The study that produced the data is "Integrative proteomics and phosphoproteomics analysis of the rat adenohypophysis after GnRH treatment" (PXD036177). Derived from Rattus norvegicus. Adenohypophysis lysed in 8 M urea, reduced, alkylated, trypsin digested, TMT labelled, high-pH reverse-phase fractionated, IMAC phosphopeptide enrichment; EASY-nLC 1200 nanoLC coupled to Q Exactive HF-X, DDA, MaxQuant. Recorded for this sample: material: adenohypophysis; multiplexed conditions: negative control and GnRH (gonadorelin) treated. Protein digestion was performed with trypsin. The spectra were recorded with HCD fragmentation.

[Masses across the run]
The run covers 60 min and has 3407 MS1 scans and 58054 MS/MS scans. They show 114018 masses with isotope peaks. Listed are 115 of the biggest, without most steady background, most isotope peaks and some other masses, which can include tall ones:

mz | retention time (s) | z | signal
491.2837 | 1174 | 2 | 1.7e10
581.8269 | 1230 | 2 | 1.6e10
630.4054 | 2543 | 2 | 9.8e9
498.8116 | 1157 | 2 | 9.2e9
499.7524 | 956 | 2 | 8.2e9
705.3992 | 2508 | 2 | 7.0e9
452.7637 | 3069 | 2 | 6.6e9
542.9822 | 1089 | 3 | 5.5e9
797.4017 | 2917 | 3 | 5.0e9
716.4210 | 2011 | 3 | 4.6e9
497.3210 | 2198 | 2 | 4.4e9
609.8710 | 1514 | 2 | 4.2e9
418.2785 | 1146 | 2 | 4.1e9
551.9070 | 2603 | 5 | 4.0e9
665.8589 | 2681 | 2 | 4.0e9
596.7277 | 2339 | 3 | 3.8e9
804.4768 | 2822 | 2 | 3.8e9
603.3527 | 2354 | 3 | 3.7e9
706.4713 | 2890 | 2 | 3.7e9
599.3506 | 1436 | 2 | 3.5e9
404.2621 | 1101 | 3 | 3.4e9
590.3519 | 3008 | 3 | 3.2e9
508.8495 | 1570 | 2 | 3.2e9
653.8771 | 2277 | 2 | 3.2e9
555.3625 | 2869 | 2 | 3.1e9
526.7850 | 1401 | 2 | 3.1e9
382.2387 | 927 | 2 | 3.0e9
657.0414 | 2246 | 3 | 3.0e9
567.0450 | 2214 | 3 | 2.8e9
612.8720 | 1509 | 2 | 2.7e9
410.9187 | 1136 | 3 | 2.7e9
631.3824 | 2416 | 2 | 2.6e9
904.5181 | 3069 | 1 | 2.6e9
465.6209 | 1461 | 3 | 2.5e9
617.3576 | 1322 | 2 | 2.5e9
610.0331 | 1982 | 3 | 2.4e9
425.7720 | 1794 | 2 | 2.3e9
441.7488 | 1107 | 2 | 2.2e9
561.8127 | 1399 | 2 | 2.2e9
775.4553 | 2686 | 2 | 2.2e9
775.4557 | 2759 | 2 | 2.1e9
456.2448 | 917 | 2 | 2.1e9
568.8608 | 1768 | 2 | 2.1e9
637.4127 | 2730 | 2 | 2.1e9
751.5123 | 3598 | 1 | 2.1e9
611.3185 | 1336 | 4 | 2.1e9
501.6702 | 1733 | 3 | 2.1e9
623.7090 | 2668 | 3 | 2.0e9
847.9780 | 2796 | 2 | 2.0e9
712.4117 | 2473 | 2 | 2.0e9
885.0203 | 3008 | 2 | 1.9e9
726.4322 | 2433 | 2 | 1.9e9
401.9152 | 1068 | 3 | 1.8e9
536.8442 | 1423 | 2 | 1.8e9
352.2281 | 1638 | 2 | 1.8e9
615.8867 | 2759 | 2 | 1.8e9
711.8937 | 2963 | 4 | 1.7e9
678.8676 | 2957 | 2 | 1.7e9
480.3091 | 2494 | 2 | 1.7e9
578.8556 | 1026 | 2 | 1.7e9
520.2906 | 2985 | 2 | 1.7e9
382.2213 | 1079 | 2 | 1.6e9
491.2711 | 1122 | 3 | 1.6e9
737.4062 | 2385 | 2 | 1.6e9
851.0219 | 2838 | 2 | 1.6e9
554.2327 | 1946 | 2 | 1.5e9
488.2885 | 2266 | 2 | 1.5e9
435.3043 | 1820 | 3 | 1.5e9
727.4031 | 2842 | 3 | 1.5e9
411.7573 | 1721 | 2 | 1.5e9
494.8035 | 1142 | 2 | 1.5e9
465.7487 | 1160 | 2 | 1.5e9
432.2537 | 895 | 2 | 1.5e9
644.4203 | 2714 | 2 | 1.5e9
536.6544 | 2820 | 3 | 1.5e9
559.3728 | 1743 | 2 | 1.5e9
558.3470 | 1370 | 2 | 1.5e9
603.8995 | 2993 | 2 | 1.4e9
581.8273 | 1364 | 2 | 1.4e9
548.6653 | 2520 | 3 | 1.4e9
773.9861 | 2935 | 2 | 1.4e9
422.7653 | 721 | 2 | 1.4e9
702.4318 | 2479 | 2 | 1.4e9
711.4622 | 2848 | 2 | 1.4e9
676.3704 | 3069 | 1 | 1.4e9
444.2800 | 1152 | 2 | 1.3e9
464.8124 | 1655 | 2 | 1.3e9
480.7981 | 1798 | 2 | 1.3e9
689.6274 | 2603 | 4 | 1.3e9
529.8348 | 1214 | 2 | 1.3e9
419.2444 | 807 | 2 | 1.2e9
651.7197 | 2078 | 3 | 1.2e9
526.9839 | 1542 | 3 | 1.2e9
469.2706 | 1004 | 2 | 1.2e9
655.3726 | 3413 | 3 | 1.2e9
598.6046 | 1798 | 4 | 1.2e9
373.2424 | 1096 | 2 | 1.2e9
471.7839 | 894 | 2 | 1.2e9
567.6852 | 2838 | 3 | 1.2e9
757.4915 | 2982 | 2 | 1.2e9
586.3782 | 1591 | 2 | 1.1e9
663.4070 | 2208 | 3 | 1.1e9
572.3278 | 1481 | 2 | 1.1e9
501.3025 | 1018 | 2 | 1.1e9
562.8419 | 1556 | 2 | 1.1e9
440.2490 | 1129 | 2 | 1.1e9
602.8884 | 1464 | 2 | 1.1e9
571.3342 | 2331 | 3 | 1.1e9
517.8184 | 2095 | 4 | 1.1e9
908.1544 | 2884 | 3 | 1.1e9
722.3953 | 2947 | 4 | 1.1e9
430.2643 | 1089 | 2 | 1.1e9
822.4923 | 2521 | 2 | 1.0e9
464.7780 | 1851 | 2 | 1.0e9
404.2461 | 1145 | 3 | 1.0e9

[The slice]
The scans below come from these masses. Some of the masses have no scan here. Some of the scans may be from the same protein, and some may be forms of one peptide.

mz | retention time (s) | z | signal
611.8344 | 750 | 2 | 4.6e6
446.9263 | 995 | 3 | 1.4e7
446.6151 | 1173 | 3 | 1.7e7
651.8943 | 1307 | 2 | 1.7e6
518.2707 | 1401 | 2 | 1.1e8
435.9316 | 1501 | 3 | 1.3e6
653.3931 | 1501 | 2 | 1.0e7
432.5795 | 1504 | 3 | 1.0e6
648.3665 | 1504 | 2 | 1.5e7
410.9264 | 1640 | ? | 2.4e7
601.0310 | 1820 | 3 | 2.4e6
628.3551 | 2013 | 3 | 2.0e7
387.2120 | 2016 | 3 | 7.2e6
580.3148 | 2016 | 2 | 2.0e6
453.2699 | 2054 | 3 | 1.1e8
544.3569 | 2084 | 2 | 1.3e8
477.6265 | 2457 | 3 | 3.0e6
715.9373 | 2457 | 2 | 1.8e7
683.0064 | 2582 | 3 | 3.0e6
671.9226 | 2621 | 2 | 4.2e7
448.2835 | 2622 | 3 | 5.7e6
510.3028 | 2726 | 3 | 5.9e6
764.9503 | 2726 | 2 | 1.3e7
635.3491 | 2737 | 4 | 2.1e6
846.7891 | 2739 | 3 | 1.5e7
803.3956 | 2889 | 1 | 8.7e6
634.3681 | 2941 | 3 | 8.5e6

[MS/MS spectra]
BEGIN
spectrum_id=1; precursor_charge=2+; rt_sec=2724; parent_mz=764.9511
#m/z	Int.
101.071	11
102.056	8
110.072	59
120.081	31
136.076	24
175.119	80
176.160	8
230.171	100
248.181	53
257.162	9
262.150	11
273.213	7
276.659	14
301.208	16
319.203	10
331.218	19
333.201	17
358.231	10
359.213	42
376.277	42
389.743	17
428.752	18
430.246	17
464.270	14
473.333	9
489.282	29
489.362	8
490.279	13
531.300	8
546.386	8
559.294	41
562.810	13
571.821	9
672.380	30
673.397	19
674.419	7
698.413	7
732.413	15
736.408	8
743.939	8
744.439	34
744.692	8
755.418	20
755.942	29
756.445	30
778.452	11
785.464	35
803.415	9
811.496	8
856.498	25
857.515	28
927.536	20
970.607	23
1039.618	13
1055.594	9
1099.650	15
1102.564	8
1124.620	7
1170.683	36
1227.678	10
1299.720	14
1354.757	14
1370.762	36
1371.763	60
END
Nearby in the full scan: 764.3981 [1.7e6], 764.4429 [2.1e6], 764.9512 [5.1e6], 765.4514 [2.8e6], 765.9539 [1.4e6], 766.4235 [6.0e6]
What each peak is:
101.071,imm Q
102.056,imm E
175.119,y_1
230.171,whole tag
257.162,y_2-NH3
331.218,a_1
359.213,b_1
430.246,b_2
531.300,a_3
559.294,b_3
672.380,b_4
673.397,y_6
744.439,y_7
755.942,prec-H2O++
756.445,prec-NH3++
785.464,b_5
856.498,b_6
857.515,y_8
927.536,b_7
970.607,y_9
1055.594,b_8
1099.650,y_10
1124.620,b_9-H2O
1170.683,y_11
Top candidate: (tmt)-EAELLAAQSLVR (very high, 99%)
Source protein: Huntingtin-interacting protein 1-related protein (Hip1r, Q99PW9)

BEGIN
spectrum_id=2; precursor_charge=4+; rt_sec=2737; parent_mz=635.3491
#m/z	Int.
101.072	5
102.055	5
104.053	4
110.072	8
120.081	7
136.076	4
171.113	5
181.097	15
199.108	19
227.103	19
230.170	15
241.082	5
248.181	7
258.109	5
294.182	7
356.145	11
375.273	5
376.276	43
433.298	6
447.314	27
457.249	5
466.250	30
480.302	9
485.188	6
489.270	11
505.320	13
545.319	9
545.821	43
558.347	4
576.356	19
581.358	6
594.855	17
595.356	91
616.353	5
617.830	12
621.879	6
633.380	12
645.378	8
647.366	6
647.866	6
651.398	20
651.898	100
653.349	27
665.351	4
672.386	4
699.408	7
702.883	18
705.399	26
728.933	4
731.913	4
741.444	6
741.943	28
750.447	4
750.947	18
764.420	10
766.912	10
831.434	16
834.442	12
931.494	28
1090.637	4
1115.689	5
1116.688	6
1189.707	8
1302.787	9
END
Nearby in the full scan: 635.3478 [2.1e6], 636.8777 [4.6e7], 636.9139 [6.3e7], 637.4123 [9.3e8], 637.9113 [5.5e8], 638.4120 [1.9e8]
What each peak is:
101.072,imm Q
102.055,imm E
104.053,imm M
230.170,whole tag
376.276,y_1
505.320,y_2
616.353,y_3-NH3
617.830,b_7++
633.380,y_3
653.349,b_8++
702.883,b_9++
764.420,y_4
766.912,b_10++
831.434,b_11++
Top candidate: (tmt)-SK(tmt)AEAC(cam)EAVQEIMQEK(tmt) (high, 90%)
Source protein: Trifunctional purine biosynthetic protein adenosine-3 (Gart, A6JLG8)

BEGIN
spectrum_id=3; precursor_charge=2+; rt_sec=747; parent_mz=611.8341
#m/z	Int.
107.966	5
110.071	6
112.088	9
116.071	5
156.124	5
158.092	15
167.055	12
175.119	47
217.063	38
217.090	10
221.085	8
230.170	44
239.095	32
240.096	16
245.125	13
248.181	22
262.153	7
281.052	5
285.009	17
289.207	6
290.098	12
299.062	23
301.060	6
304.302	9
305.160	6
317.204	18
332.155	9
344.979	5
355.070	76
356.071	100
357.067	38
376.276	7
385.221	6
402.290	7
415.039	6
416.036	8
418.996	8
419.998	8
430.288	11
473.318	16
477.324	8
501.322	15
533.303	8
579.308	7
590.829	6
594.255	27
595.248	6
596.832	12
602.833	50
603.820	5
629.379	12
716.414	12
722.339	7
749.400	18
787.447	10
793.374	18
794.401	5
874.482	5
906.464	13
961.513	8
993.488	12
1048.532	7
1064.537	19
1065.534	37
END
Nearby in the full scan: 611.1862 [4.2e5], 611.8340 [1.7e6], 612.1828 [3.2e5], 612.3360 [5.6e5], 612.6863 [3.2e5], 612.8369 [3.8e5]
What each peak is:
112.088,imm R-NH3
158.092,y_1-NH3
175.119,y_1
230.170,whole tag
245.125,y_2-NH3
262.153,y_2
289.207,a_1
317.204,b_1
332.155,y_3-NH3
402.290,a_2
430.288,b_2
501.322,b_3
602.833,prec-H2O++
629.379,b_4
716.414,b_5
722.339,y_7
787.447,b_6
793.374,y_8
874.482,b_7
906.464,y_9
961.513,b_8
1048.532,b_9
Top candidate: (tmt)-SLAQSASSSR (very high, 99%)
Source protein: G patch domain containing 1 (Gpatch1, A0ABK0L2T3)

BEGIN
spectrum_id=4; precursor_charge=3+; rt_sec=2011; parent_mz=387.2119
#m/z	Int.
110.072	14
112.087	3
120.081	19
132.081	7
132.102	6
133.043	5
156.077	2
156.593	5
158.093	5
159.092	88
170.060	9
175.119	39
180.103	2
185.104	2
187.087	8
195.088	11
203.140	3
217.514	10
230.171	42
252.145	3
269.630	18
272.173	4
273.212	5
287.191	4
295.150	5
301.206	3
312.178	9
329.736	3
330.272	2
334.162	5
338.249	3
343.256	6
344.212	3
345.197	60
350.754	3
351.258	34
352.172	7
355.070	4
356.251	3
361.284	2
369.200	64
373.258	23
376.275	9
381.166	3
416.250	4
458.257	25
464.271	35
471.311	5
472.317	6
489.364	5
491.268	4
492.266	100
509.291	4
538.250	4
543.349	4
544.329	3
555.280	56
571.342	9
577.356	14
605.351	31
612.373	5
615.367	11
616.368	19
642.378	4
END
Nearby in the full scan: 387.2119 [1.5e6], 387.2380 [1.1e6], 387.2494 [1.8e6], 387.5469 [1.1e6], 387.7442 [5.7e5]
What each peak is:
110.072,imm H
112.087,imm R-NH3
120.081,imm F
156.593,y_2++
158.093,y_1-NH3
159.092,imm W
175.119,y_1
185.104,y_3++
195.088,internal GH
230.171,whole tag
269.630,y_4-NH3++
295.150,y_2-NH3
312.178,y_2
345.197,b_1
352.172,y_3-NH3
369.200,y_3
381.166,internal WGH
464.271,a_2
492.266,b_2
538.250,y_4-NH3
555.280,y_4
577.356,a_3
605.351,b_3
Top candidate: (tmt)-DFIWGHR (very high, 99%)
Source protein: GDP-fucose protein O-fucosyltransferase 2 (Pofut2, D3ZUN5)

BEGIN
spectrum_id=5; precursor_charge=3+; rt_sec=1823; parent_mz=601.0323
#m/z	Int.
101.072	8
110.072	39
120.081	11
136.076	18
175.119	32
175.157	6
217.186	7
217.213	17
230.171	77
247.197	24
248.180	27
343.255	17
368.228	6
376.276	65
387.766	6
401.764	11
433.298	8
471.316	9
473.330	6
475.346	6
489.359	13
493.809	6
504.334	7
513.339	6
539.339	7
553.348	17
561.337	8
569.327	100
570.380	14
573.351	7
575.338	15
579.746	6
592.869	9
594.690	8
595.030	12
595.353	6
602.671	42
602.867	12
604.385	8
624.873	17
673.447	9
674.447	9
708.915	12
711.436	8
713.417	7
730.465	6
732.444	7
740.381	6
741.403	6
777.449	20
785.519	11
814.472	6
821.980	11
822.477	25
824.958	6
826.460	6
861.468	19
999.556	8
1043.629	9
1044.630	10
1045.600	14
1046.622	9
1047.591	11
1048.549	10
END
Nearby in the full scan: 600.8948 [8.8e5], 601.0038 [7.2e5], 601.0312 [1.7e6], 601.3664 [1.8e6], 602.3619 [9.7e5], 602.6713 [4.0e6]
What each peak is:
101.072,imm Q
136.076,imm Y
175.119,y_1
230.171,whole tag
368.228,y_3-NH3
401.764,b_3++
493.809,b_5++
553.348,y_5
575.338,b_6++
595.030,prec-H2O+++
595.353,prec-NH3+++
624.873,b_7++
708.915,b_9++
999.556,y_9
Top candidate: (tmt)-SK(tmt)QPSYVPAPLR (very high, 99%)
Source protein: LIM domain 7 (Lmo7, A0A0G2K174)

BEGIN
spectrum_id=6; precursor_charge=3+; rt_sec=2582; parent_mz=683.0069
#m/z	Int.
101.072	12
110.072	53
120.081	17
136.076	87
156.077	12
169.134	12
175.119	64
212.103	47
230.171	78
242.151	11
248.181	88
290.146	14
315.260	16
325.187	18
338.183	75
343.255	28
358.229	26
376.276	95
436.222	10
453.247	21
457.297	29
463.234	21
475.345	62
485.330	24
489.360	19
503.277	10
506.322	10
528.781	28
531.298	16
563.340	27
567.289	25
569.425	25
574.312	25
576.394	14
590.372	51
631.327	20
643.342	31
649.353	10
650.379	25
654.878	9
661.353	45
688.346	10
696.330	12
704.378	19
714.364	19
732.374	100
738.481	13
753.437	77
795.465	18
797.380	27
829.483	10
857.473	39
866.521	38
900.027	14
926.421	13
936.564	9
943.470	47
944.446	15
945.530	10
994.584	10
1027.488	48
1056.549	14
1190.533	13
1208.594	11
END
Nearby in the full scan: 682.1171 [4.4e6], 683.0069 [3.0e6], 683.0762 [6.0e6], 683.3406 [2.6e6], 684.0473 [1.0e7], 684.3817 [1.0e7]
What each peak is:
120.081,imm F
136.076,imm Y
175.119,y_1
230.171,whole tag
503.277,b_2
567.289,y_5
643.342,b_4-H2O
661.353,b_4
696.330,y_6
797.380,y_7
829.483,a_6
857.473,b_6
926.421,y_8
1190.533,y_10
Top candidate: (tmt)-SWASPVYTETEGTFSR (very high, 99%)
Source protein: LIM domain 7 (Lmo7, A0A0G2K174)

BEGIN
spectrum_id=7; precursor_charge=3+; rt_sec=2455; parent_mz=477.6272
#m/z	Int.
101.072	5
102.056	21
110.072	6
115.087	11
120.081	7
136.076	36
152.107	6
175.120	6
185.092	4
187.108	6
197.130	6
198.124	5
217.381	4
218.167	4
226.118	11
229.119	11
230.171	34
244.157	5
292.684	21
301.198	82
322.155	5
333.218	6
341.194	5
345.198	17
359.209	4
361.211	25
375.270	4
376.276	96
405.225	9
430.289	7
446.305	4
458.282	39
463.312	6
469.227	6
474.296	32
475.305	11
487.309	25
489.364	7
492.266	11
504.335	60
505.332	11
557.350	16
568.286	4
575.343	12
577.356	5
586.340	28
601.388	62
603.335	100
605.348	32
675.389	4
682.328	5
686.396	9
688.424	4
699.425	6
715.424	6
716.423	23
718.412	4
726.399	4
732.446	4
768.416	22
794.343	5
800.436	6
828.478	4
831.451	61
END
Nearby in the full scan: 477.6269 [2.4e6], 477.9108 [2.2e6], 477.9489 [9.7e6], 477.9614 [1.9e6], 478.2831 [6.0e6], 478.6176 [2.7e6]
What each peak is:
101.072,imm Q
102.056,imm E
230.171,whole tag
345.198,b_1
376.276,y_1
430.289,a_2
458.282,b_2
489.364,y_2
586.340,b_3
699.425,b_4
715.424,y_4-NH3
732.446,y_4
Top candidate: (tmt)-DLQIENLK(tmt) (very high, 99%)
Source protein: Huntingtin-interacting protein 1-related protein (Hip1r, Q99PW9)
Likely interfering peptide: (tmt)-MLEIDPQK(tmt)/3 at m/z 477.95, with b_2 474.296, y_2 504.335, y_3 601.388, b_3 603.335, b_4 716.423, b_5 831.451

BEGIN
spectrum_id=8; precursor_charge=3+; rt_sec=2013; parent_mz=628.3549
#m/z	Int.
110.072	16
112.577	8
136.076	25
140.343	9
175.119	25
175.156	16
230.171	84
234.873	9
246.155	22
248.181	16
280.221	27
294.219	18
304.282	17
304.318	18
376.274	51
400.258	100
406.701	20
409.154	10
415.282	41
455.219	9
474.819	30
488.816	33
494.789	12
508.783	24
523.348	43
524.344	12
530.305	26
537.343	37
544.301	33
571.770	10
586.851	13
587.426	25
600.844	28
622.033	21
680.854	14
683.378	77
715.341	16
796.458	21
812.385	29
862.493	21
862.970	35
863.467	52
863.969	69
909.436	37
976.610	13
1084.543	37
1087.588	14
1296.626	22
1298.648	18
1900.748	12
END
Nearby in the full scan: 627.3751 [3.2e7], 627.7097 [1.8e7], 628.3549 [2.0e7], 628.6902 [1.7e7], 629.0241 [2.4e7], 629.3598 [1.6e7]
What each peak is:
230.171,whole tag
294.219,b_1++
376.274,y_1
400.258,b_3++
508.783,b_5++
523.348,y_2
544.301,b_6++
587.426,b_1
600.844,b_7++
680.854,b_8++
683.378,y_3
796.458,y_4
1084.543,y_7
1087.588,b_6
1296.626,y_9
Top candidate: (tmt)-K(tmt)PDGC(cam)AIC(cam)FK(tmt) (very high, 99%)
Source protein: Angel homolog 2 (Angel2, F1LT13)

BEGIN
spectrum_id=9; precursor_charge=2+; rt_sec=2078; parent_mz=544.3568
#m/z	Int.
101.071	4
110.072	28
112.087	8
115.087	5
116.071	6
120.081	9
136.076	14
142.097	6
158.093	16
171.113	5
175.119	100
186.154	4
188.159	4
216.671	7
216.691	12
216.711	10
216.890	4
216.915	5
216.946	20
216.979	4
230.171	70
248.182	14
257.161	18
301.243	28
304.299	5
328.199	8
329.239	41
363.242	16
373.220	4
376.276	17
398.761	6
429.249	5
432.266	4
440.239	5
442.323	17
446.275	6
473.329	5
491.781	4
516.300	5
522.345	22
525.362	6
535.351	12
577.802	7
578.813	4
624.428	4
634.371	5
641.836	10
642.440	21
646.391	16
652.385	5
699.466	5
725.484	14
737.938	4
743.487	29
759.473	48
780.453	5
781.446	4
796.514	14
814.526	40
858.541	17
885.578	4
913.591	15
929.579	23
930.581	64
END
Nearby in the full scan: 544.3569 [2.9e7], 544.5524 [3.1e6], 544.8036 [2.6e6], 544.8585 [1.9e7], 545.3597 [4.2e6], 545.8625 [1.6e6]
What each peak is:
112.087,imm R-NH3
158.093,y_1-NH3
171.113,internal AV
175.119,y_1
230.171,whole tag
257.161,y_2-NH3
301.243,a_1
328.199,y_3-NH3
329.239,b_1
429.249,y_4-NH3
442.323,b_2
446.275,y_4
525.362,b_3-H2O
535.351,prec-H2O++
624.428,b_4-H2O
642.440,b_4
646.391,y_6
743.487,b_5
759.473,y_7
796.514,b_6-H2O
814.526,b_6
913.591,b_7
Top candidate: (tmt)-VLTVTAVR (very high, 99%)
Source protein: Trifunctional purine biosynthetic protein adenosine-3 (Gart, A6JLG8)

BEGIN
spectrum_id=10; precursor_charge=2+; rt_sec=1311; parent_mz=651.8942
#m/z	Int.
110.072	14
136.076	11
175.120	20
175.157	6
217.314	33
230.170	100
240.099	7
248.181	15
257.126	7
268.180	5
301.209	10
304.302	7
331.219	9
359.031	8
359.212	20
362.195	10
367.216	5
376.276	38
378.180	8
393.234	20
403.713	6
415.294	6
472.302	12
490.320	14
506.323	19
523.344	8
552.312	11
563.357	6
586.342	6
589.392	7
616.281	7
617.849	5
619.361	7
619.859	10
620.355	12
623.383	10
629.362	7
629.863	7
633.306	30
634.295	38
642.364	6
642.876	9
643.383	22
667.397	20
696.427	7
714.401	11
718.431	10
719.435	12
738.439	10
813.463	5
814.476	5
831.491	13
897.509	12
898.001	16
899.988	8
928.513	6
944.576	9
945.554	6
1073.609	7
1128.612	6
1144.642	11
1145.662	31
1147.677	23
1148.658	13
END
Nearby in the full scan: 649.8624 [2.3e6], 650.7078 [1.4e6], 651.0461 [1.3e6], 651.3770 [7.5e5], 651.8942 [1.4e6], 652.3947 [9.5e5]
What each peak is:
230.170,whole tag
331.219,a_1
359.212,b_1
376.276,y_1
472.302,b_2
490.320,y_2
586.342,b_3
589.392,y_3
643.383,prec-NH3++
714.401,b_4
813.463,b_5
814.476,y_5-NH3
831.491,y_5
944.576,y_6
Top candidate: (tmt)-EINQVNK(tmt) (very high, 99%)
Source protein: Glycoprotein-N-acetylgalactosamine 3-beta-galactosyltransferase 1 (C1galt1, Q9JJ05)

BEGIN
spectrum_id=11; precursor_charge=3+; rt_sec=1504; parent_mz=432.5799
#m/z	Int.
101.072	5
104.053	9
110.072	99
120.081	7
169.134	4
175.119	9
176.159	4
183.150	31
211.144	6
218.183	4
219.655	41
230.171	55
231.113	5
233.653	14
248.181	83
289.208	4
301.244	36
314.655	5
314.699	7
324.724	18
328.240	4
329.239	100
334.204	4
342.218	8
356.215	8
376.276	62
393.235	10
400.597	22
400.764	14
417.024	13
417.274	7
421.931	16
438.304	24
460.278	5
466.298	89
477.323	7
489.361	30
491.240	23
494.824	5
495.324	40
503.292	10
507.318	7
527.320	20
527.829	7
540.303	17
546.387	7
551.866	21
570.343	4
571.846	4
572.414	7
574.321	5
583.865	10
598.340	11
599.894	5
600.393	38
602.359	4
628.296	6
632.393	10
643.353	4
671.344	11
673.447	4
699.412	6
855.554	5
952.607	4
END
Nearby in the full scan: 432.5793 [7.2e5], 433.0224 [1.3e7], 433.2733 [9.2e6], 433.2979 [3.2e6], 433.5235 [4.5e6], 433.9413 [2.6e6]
What each peak is:
101.072,imm Q
104.053,imm M
230.171,whole tag
301.244,a_1
329.239,b_1
376.276,y_1
460.278,b_2
507.318,y_2
574.321,b_3
643.353,b_4-H2O
Top candidate: (tmt)-VMNSQMK(tmt) (high, 90%)
Source protein: Charged multivesicular body protein 2B (Chmp2b, A0A8I6AB52)

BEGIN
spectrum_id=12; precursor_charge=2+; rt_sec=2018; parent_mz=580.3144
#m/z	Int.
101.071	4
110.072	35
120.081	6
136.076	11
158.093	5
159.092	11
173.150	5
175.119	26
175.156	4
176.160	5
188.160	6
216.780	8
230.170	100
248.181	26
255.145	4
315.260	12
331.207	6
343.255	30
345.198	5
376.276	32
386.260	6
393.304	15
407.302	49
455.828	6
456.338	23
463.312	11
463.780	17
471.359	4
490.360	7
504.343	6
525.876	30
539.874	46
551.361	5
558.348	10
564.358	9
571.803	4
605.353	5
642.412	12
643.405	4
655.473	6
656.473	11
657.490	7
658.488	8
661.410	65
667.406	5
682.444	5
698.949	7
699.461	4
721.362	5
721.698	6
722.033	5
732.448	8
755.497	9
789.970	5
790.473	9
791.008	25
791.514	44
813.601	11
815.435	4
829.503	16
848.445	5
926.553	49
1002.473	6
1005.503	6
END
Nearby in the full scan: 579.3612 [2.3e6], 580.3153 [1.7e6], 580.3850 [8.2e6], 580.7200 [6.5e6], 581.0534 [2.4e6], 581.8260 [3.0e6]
Same neutral mass as scan 4, in a different charge state and at about the same time. Recurring here: that scan's b_1, b_3 and y_1.
What each peak is:
110.072,imm H
120.081,imm F
158.093,y_1-NH3
159.092,imm W
175.119,y_1
230.170,whole tag
345.198,b_1
571.803,prec-NH3++
605.353,b_3
815.435,y_6
848.445,b_5
Top candidate: (tmt)-DFIWGHR (high, 90%)
Source protein: GDP-fucose protein O-fucosyltransferase 2 (Pofut2, D3ZUN5)

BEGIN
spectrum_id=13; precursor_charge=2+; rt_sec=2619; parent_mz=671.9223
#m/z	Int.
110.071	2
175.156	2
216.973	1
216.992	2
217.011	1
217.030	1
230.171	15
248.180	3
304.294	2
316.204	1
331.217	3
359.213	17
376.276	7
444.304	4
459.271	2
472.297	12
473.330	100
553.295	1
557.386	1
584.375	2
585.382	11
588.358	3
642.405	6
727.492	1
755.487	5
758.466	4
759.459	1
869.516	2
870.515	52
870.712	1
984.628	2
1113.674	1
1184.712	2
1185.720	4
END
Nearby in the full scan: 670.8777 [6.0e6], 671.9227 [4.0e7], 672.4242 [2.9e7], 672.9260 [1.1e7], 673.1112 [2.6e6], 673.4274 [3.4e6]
What each peak is:
230.171,whole tag
331.217,a_1
359.213,b_1
376.276,y_1
444.304,a_2
472.297,b_2
473.330,y_2
557.386,a_3
585.382,b_3
588.358,y_3
642.405,b_4
727.492,a_5
755.487,b_5
758.466,y_5
870.515,b_6
984.628,y_7
Top candidate: (tmt)-EILGLDPK(tmt) (very high, 99%)
Source protein: GDP-fucose protein O-fucosyltransferase 2 (Pofut2, D3ZUN5)

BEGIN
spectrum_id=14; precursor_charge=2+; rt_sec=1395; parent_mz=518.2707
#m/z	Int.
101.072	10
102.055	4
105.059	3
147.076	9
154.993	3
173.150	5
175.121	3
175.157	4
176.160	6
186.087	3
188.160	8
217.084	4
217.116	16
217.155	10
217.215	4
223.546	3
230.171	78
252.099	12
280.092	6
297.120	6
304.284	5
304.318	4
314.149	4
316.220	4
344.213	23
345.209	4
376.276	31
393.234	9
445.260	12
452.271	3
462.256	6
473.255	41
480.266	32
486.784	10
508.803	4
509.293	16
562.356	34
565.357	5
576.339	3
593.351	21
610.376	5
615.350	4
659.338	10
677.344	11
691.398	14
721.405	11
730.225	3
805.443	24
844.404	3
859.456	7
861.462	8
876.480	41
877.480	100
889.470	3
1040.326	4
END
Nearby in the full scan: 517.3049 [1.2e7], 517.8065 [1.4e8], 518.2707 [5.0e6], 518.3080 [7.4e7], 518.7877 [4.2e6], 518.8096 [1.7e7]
What each peak is: nothing assigned
Top candidate: unassigned

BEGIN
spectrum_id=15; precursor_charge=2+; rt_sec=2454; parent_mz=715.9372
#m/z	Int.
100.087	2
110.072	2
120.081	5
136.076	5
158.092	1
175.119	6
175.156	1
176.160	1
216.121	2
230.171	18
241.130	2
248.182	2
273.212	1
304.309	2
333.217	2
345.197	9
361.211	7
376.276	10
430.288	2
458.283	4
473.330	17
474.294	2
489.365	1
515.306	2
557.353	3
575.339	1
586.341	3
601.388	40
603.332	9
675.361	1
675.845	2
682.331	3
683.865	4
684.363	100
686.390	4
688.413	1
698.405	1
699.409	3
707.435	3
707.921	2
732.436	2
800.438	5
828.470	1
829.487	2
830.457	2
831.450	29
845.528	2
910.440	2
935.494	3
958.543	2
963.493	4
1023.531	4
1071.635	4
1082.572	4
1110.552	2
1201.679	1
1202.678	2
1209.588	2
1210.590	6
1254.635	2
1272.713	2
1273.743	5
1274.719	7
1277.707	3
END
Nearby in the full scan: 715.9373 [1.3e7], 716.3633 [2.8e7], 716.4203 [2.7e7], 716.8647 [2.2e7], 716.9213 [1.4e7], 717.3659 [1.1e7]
Same neutral mass as scan 7, at another charge and at about the same time. Shared peaks include that scan's b_1, b_2, b_3, y_1, y_2 and y_4.
What each peak is:
230.171,whole tag
345.197,b_1
376.276,y_1
430.288,a_2
458.283,b_2
489.365,y_2
586.341,b_3
732.436,y_4
828.470,b_5
845.528,y_5
Top candidate: (tmt)-DLQIENLK(tmt) (high, 90%)
Source protein: Huntingtin-interacting protein 1-related protein (Hip1r, Q99PW9)

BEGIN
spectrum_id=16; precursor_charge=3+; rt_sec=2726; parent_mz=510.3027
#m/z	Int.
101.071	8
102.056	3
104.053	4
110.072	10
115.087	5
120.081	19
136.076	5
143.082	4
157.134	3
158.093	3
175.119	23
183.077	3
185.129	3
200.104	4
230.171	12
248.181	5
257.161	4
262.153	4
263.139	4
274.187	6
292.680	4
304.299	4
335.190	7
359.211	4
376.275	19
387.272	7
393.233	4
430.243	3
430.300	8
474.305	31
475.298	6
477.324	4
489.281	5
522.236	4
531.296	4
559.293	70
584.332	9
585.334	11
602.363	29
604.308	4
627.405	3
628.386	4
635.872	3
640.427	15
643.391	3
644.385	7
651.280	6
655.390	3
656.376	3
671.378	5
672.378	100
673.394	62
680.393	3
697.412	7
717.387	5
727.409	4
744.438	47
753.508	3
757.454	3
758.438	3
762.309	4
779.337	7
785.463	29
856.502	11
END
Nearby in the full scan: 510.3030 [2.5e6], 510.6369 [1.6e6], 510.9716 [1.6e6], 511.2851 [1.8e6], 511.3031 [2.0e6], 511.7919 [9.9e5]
Same neutral mass as scan 1, at another charge and at about the same time. Recurring here: that scan's b_1, b_3, b_4, b_5, b_6, y_1, y_6 and y_7.
What each peak is:
101.071,imm Q
102.056,imm E
115.087,internal AA-CO
143.082,internal AA
157.134,internal LA-CO
158.093,y_1-NH3
175.119,y_1
185.129,internal LA
200.104,internal AQ
230.171,whole tag
257.161,y_2-NH3
274.187,y_2
292.680,y_5-H2O++
359.211,b_1
387.272,y_3
474.305,y_4
531.296,a_3
559.293,b_3
585.334,y_5-NH3
602.363,y_5
644.385,a_4
655.390,y_6-H2O
656.376,y_6-NH3
672.378,b_4
673.394,y_6
727.409,y_7-NH3
744.438,y_7
785.463,b_5
856.502,b_6
Top candidate: (tmt)-EAELLAAQSLVR (very high, 99%)
Source protein: Huntingtin-interacting protein 1-related protein (Hip1r, Q99PW9)

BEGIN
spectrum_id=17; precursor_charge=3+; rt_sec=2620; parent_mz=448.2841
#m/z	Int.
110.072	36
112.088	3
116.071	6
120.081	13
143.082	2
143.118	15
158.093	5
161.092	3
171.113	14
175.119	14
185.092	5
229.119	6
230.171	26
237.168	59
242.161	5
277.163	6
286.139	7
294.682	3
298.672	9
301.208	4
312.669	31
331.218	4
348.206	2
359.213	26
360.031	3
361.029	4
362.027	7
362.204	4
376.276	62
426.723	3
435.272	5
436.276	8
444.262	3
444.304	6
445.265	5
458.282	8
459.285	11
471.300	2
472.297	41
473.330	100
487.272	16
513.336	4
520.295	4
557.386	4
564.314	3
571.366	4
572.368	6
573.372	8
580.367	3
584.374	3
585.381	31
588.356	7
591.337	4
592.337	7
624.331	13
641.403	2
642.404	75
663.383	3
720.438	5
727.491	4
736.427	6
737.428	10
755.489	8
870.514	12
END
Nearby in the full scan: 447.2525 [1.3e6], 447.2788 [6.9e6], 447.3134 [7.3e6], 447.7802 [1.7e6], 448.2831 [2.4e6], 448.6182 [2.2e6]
Same neutral mass as scan 13, at another charge and at about the same time. Recurring here: that scan's b_2, b_3, b_4, b_5, b_6, y_1, y_2 and y_3.
What each peak is:
143.118,internal LG-CO
171.113,internal LG
229.119,internal LD
230.171,whole tag
237.168,y_2++
286.139,internal GLD
294.682,y_3++
331.218,a_1
359.213,b_1
376.276,y_1
436.276,y_6++
444.304,a_2
472.297,b_2
473.330,y_2
557.386,a_3
585.381,b_3
588.356,y_3
642.404,b_4
727.491,a_5
755.489,b_5
870.514,b_6
Top candidate: (tmt)-EILGLDPK(tmt) (very high, 99%)
Source protein: GDP-fucose protein O-fucosyltransferase 2 (Pofut2, D3ZUN5)

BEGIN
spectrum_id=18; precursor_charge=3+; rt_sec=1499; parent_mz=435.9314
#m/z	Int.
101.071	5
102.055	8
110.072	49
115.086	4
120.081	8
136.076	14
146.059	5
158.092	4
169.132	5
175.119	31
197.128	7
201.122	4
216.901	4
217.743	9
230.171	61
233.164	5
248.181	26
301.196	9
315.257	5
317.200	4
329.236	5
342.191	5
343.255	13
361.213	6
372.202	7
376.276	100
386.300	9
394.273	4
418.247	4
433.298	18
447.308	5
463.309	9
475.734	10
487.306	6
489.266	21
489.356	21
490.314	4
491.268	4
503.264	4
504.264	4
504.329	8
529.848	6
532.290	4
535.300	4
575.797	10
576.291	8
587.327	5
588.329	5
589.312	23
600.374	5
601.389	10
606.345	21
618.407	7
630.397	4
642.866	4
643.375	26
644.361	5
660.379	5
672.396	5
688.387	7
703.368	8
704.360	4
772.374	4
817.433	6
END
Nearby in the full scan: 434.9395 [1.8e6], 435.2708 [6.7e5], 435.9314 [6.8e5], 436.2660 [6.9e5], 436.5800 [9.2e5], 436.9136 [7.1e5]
What each peak is:
102.055,imm E
230.171,whole tag
301.196,y_3-NH3++
376.276,y_1
489.356,y_2
532.290,b_3
589.312,b_4
618.407,y_3
688.387,b_5
817.433,b_6
Top candidate: (tmt)-NSTGVEIK(tmt) (high, 95%)
Source protein: CCR4-NOT transcription complex subunit 11 (Cnot11, B0BNA9)

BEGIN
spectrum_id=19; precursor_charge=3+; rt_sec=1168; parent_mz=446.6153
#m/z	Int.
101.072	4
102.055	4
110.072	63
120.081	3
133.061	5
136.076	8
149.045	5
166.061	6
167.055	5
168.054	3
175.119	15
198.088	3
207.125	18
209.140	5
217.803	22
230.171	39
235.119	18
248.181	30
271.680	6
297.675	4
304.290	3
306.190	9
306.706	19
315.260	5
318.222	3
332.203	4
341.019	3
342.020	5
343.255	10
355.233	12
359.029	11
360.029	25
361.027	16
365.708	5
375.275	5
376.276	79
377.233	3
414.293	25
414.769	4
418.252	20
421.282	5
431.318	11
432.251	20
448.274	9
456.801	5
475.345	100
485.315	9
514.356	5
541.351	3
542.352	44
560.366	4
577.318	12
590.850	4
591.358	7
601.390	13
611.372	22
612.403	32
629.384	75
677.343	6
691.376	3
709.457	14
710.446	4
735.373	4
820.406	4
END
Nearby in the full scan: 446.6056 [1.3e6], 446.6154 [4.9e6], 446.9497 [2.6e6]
What each peak is:
101.072,imm Q
110.072,imm H
207.125,internal PH-CO
230.171,whole tag
235.119,internal PH
306.706,y_3++
315.260,a_1
343.255,b_1
355.233,y_4++
376.276,y_1
414.293,b_2
432.251,b_6++
475.345,y_2
514.356,a_3
542.352,b_3
601.390,a_4
611.372,b_4-H2O
612.403,y_3
629.384,b_4
709.457,y_4
Top candidate: (tmt)-LAQSPHVK(tmt) (very high, 99%)
Source protein: Trifunctional purine biosynthetic protein adenosine-3 (Gart, A6JLG8)

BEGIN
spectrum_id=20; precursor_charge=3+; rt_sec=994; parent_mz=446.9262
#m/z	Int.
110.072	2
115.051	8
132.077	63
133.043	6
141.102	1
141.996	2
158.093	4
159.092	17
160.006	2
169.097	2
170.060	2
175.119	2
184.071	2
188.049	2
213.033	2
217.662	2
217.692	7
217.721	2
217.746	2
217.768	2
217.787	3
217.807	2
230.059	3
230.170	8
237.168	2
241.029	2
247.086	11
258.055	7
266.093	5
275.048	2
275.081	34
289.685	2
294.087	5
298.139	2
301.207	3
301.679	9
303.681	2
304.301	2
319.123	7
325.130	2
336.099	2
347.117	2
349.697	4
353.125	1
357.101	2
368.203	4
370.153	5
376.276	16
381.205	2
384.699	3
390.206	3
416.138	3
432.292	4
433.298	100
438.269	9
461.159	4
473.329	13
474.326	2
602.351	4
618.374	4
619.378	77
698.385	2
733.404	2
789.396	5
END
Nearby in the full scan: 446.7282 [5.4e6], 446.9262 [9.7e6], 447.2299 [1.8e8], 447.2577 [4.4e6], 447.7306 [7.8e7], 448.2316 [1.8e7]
What each peak is:
110.072,imm H
230.170,whole tag
237.168,y_2++
301.207,b_1
303.681,b_4++
368.203,b_5++
376.276,y_1
438.269,b_2
473.329,y_2
733.404,y_4
Top candidate: (tmt)-AHPAEMPK(tmt) (high, 90%)
Source protein: LIM domain 7 (Lmo7, A0A0G2K174)

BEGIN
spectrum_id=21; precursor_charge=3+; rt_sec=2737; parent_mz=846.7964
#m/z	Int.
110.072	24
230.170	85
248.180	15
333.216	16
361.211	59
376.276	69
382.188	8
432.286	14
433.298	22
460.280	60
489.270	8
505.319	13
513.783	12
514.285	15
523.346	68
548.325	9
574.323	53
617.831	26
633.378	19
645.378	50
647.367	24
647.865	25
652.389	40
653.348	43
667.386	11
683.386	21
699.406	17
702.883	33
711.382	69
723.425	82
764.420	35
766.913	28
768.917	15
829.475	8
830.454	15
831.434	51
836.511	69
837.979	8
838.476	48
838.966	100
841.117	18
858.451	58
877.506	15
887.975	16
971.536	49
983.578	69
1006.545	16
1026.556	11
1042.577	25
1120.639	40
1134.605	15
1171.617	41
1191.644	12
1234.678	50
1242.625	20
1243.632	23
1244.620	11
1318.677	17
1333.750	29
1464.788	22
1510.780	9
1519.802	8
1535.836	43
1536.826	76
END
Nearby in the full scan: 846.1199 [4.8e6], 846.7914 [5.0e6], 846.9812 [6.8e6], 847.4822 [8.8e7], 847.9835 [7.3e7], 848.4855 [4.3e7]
Same neutral mass as scan 2, in a different charge state and at about the same time. Recurring here: that scan's b_8++, b_9++, b_10++, b_11++, y_1, y_2, y_3 and y_4.
What each peak is:
230.170,whole tag
376.276,y_1
505.319,y_2
617.831,b_7++
633.378,y_3
653.348,b_8++
702.883,b_9++
764.420,y_4
766.913,b_10++
831.434,b_11++
841.117,prec-NH3+++
877.506,y_5
887.975,b_12++
1006.545,y_6
1134.605,y_7
Top candidate: (tmt)-SK(tmt)AEAC(cam)EAVQEIMQEK(tmt) (high, 90%)
Source protein: Trifunctional purine biosynthetic protein adenosine-3 (Gart, A6JLG8)
Likely interfering peptide: (tmt)-MVNHFIAEFK(tmt)/2 at m/z 847.48, with b_2 460.280, y_2 523.346, b_3 574.323, y_3 652.389, b_4 711.382, y_4 723.425, y_5 836.511, b_5 858.451, b_6 971.536, y_6 983.578, b_7 1042.577, y_7 1120.639, b_8 1171.617, y_8 1234.678, b_9 1318.677, y_9 1333.750

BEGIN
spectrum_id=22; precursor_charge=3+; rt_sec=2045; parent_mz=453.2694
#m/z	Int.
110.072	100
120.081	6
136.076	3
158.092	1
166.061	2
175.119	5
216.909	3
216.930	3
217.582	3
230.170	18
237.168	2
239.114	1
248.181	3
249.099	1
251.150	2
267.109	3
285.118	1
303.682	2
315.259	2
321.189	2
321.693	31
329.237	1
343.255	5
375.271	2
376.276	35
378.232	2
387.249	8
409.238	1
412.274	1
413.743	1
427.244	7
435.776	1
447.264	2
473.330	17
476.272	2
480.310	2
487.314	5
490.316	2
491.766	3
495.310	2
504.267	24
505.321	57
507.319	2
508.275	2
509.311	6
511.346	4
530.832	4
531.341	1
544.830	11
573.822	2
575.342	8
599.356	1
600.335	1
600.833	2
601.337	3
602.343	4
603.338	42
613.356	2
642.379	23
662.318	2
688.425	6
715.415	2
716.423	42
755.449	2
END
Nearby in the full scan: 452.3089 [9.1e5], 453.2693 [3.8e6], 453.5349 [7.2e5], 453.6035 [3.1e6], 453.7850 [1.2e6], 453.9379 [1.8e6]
What each peak is:
110.072,imm H
230.170,whole tag
239.114,internal EH-CO
249.099,internal EH-H2O
267.109,internal EH
315.259,a_1
321.693,y_3++
343.255,b_1
376.276,y_1
427.244,b_5++
447.264,prec-H2O+++
491.766,b_6++
505.321,y_2
508.275,y_6++
642.379,y_3
688.425,a_4
716.423,b_4
Top candidate: (tmt)-LMLEHEK(tmt) (low, 45%); or (tmt)-LMELHEK(tmt) (very low, 30%)
Source protein: LIM domain 7 (Lmo7, A0A0G2K174), if the peptide is right

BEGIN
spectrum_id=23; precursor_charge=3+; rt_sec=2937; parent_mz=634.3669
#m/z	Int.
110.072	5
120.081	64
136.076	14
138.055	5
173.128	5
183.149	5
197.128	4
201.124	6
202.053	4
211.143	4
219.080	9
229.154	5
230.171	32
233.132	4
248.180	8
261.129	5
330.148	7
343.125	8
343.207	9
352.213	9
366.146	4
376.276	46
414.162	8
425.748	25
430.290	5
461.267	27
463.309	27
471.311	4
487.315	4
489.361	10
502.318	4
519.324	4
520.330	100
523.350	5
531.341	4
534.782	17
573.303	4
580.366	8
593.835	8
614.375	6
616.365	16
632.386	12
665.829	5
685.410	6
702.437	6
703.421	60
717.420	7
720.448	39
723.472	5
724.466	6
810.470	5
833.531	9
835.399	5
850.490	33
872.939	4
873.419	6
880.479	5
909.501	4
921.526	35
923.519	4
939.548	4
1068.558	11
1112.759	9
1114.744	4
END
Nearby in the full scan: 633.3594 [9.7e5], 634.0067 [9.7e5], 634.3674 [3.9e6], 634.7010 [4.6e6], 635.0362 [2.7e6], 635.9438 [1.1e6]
What each peak is:
120.081,imm F
173.128,internal LS-CO
201.124,internal LS
219.080,internal AM(ox)
230.171,whole tag
233.132,internal M(ox)L-CO
261.129,internal M(ox)L
352.213,y_5-NH3++
376.276,y_1
430.290,b_2
463.309,y_2
502.318,y_3-H2O
520.330,y_3
531.341,b_3
614.375,b_4-H2O
632.386,b_4
685.410,b_5-H2O
702.437,y_5-H2O
703.421,b_5
720.448,y_5
833.531,y_6
850.490,b_6
921.526,b_7
1068.558,b_8
Top candidate: (tmt)-SITTAFAM(ox)LSLGSK(tmt) (very high, 99%)
Source protein: Alpha-1-antiproteinase (Serpina1, P17475)

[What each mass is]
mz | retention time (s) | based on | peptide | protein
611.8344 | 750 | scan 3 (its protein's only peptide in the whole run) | (tmt)-SLAQSASSSR | Gpatch1 (rests on one peptide)
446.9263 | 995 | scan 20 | (tmt)-AHPAEMPK(tmt) | Lmo7
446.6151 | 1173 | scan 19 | (tmt)-LAQSPHVK(tmt) | Gart
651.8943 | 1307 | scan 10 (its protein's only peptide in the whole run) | (tmt)-EINQVNK(tmt) | C1galt1 (rests on one peptide)
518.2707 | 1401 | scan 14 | no label | -
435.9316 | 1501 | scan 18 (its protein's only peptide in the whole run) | (tmt)-NSTGVEIK(tmt) | Cnot11 (rests on one peptide)
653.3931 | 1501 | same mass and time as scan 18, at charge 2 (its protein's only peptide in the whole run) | (tmt)-NSTGVEIK(tmt) | Cnot11 (rests on one peptide)
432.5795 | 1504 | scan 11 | (tmt)-VMNSQMK(tmt) | Chmp2b
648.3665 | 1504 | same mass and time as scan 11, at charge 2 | (tmt)-VMNSQMK(tmt) | Chmp2b
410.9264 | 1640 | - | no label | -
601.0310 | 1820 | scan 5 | (tmt)-SK(tmt)QPSYVPAPLR | Lmo7
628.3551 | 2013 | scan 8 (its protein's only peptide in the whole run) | (tmt)-K(tmt)PDGC(cam)AIC(cam)FK(tmt) | Angel2 (rests on one peptide)
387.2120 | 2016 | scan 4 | (tmt)-DFIWGHR | Pofut2
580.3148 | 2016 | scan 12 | (tmt)-DFIWGHR | Pofut2
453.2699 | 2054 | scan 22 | (tmt)-LMLEHEK(tmt) (only a guess) | Lmo7, if the peptide is right
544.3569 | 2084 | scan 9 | (tmt)-VLTVTAVR | Gart
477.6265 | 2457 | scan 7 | (tmt)-DLQIENLK(tmt) | Hip1r
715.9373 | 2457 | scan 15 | (tmt)-DLQIENLK(tmt) | Hip1r
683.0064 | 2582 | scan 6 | (tmt)-SWASPVYTETEGTFSR | Lmo7
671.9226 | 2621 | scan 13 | (tmt)-EILGLDPK(tmt) | Pofut2
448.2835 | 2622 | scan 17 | (tmt)-EILGLDPK(tmt) | Pofut2
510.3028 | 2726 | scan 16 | (tmt)-EAELLAAQSLVR | Hip1r
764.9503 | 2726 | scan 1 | (tmt)-EAELLAAQSLVR | Hip1r
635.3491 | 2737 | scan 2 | (tmt)-SK(tmt)AEAC(cam)EAVQEIMQEK(tmt) | Gart
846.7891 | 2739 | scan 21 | (tmt)-SK(tmt)AEAC(cam)EAVQEIMQEK(tmt) | Gart
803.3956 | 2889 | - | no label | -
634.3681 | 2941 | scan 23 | (tmt)-SITTAFAM(ox)LSLGSK(tmt) | Serpina1

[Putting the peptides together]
- Scans 1, 7, 15 and 16: 2 peptides of Huntingtin-interacting protein 1-related protein (Hip1r, Q99PW9). These scans cover residues 366-373 and 579-590 of its 1079 residues.
- Scans 2, 9, 19 and 21: 3 peptides of Trifunctional purine biosynthetic protein adenosine-3 (Gart, A6JLG8). These scans cover residues 21-28, 163-178 and 386-393 of its 1010 residues.
- Scans 4, 12, 13 and 17: 2 peptides of GDP-fucose protein O-fucosyltransferase 2 (Pofut2, D3ZUN5). These scans cover residues 411-417 and 512-519 of its 543 residues.
- Scans 5, 6 and 20: 3 peptides of LIM domain 7 (Lmo7, A0A0G2K174). These scans cover residues 266-277, 290-305 and 449-456 of its 1391 residues. Scan 22 may belong here too.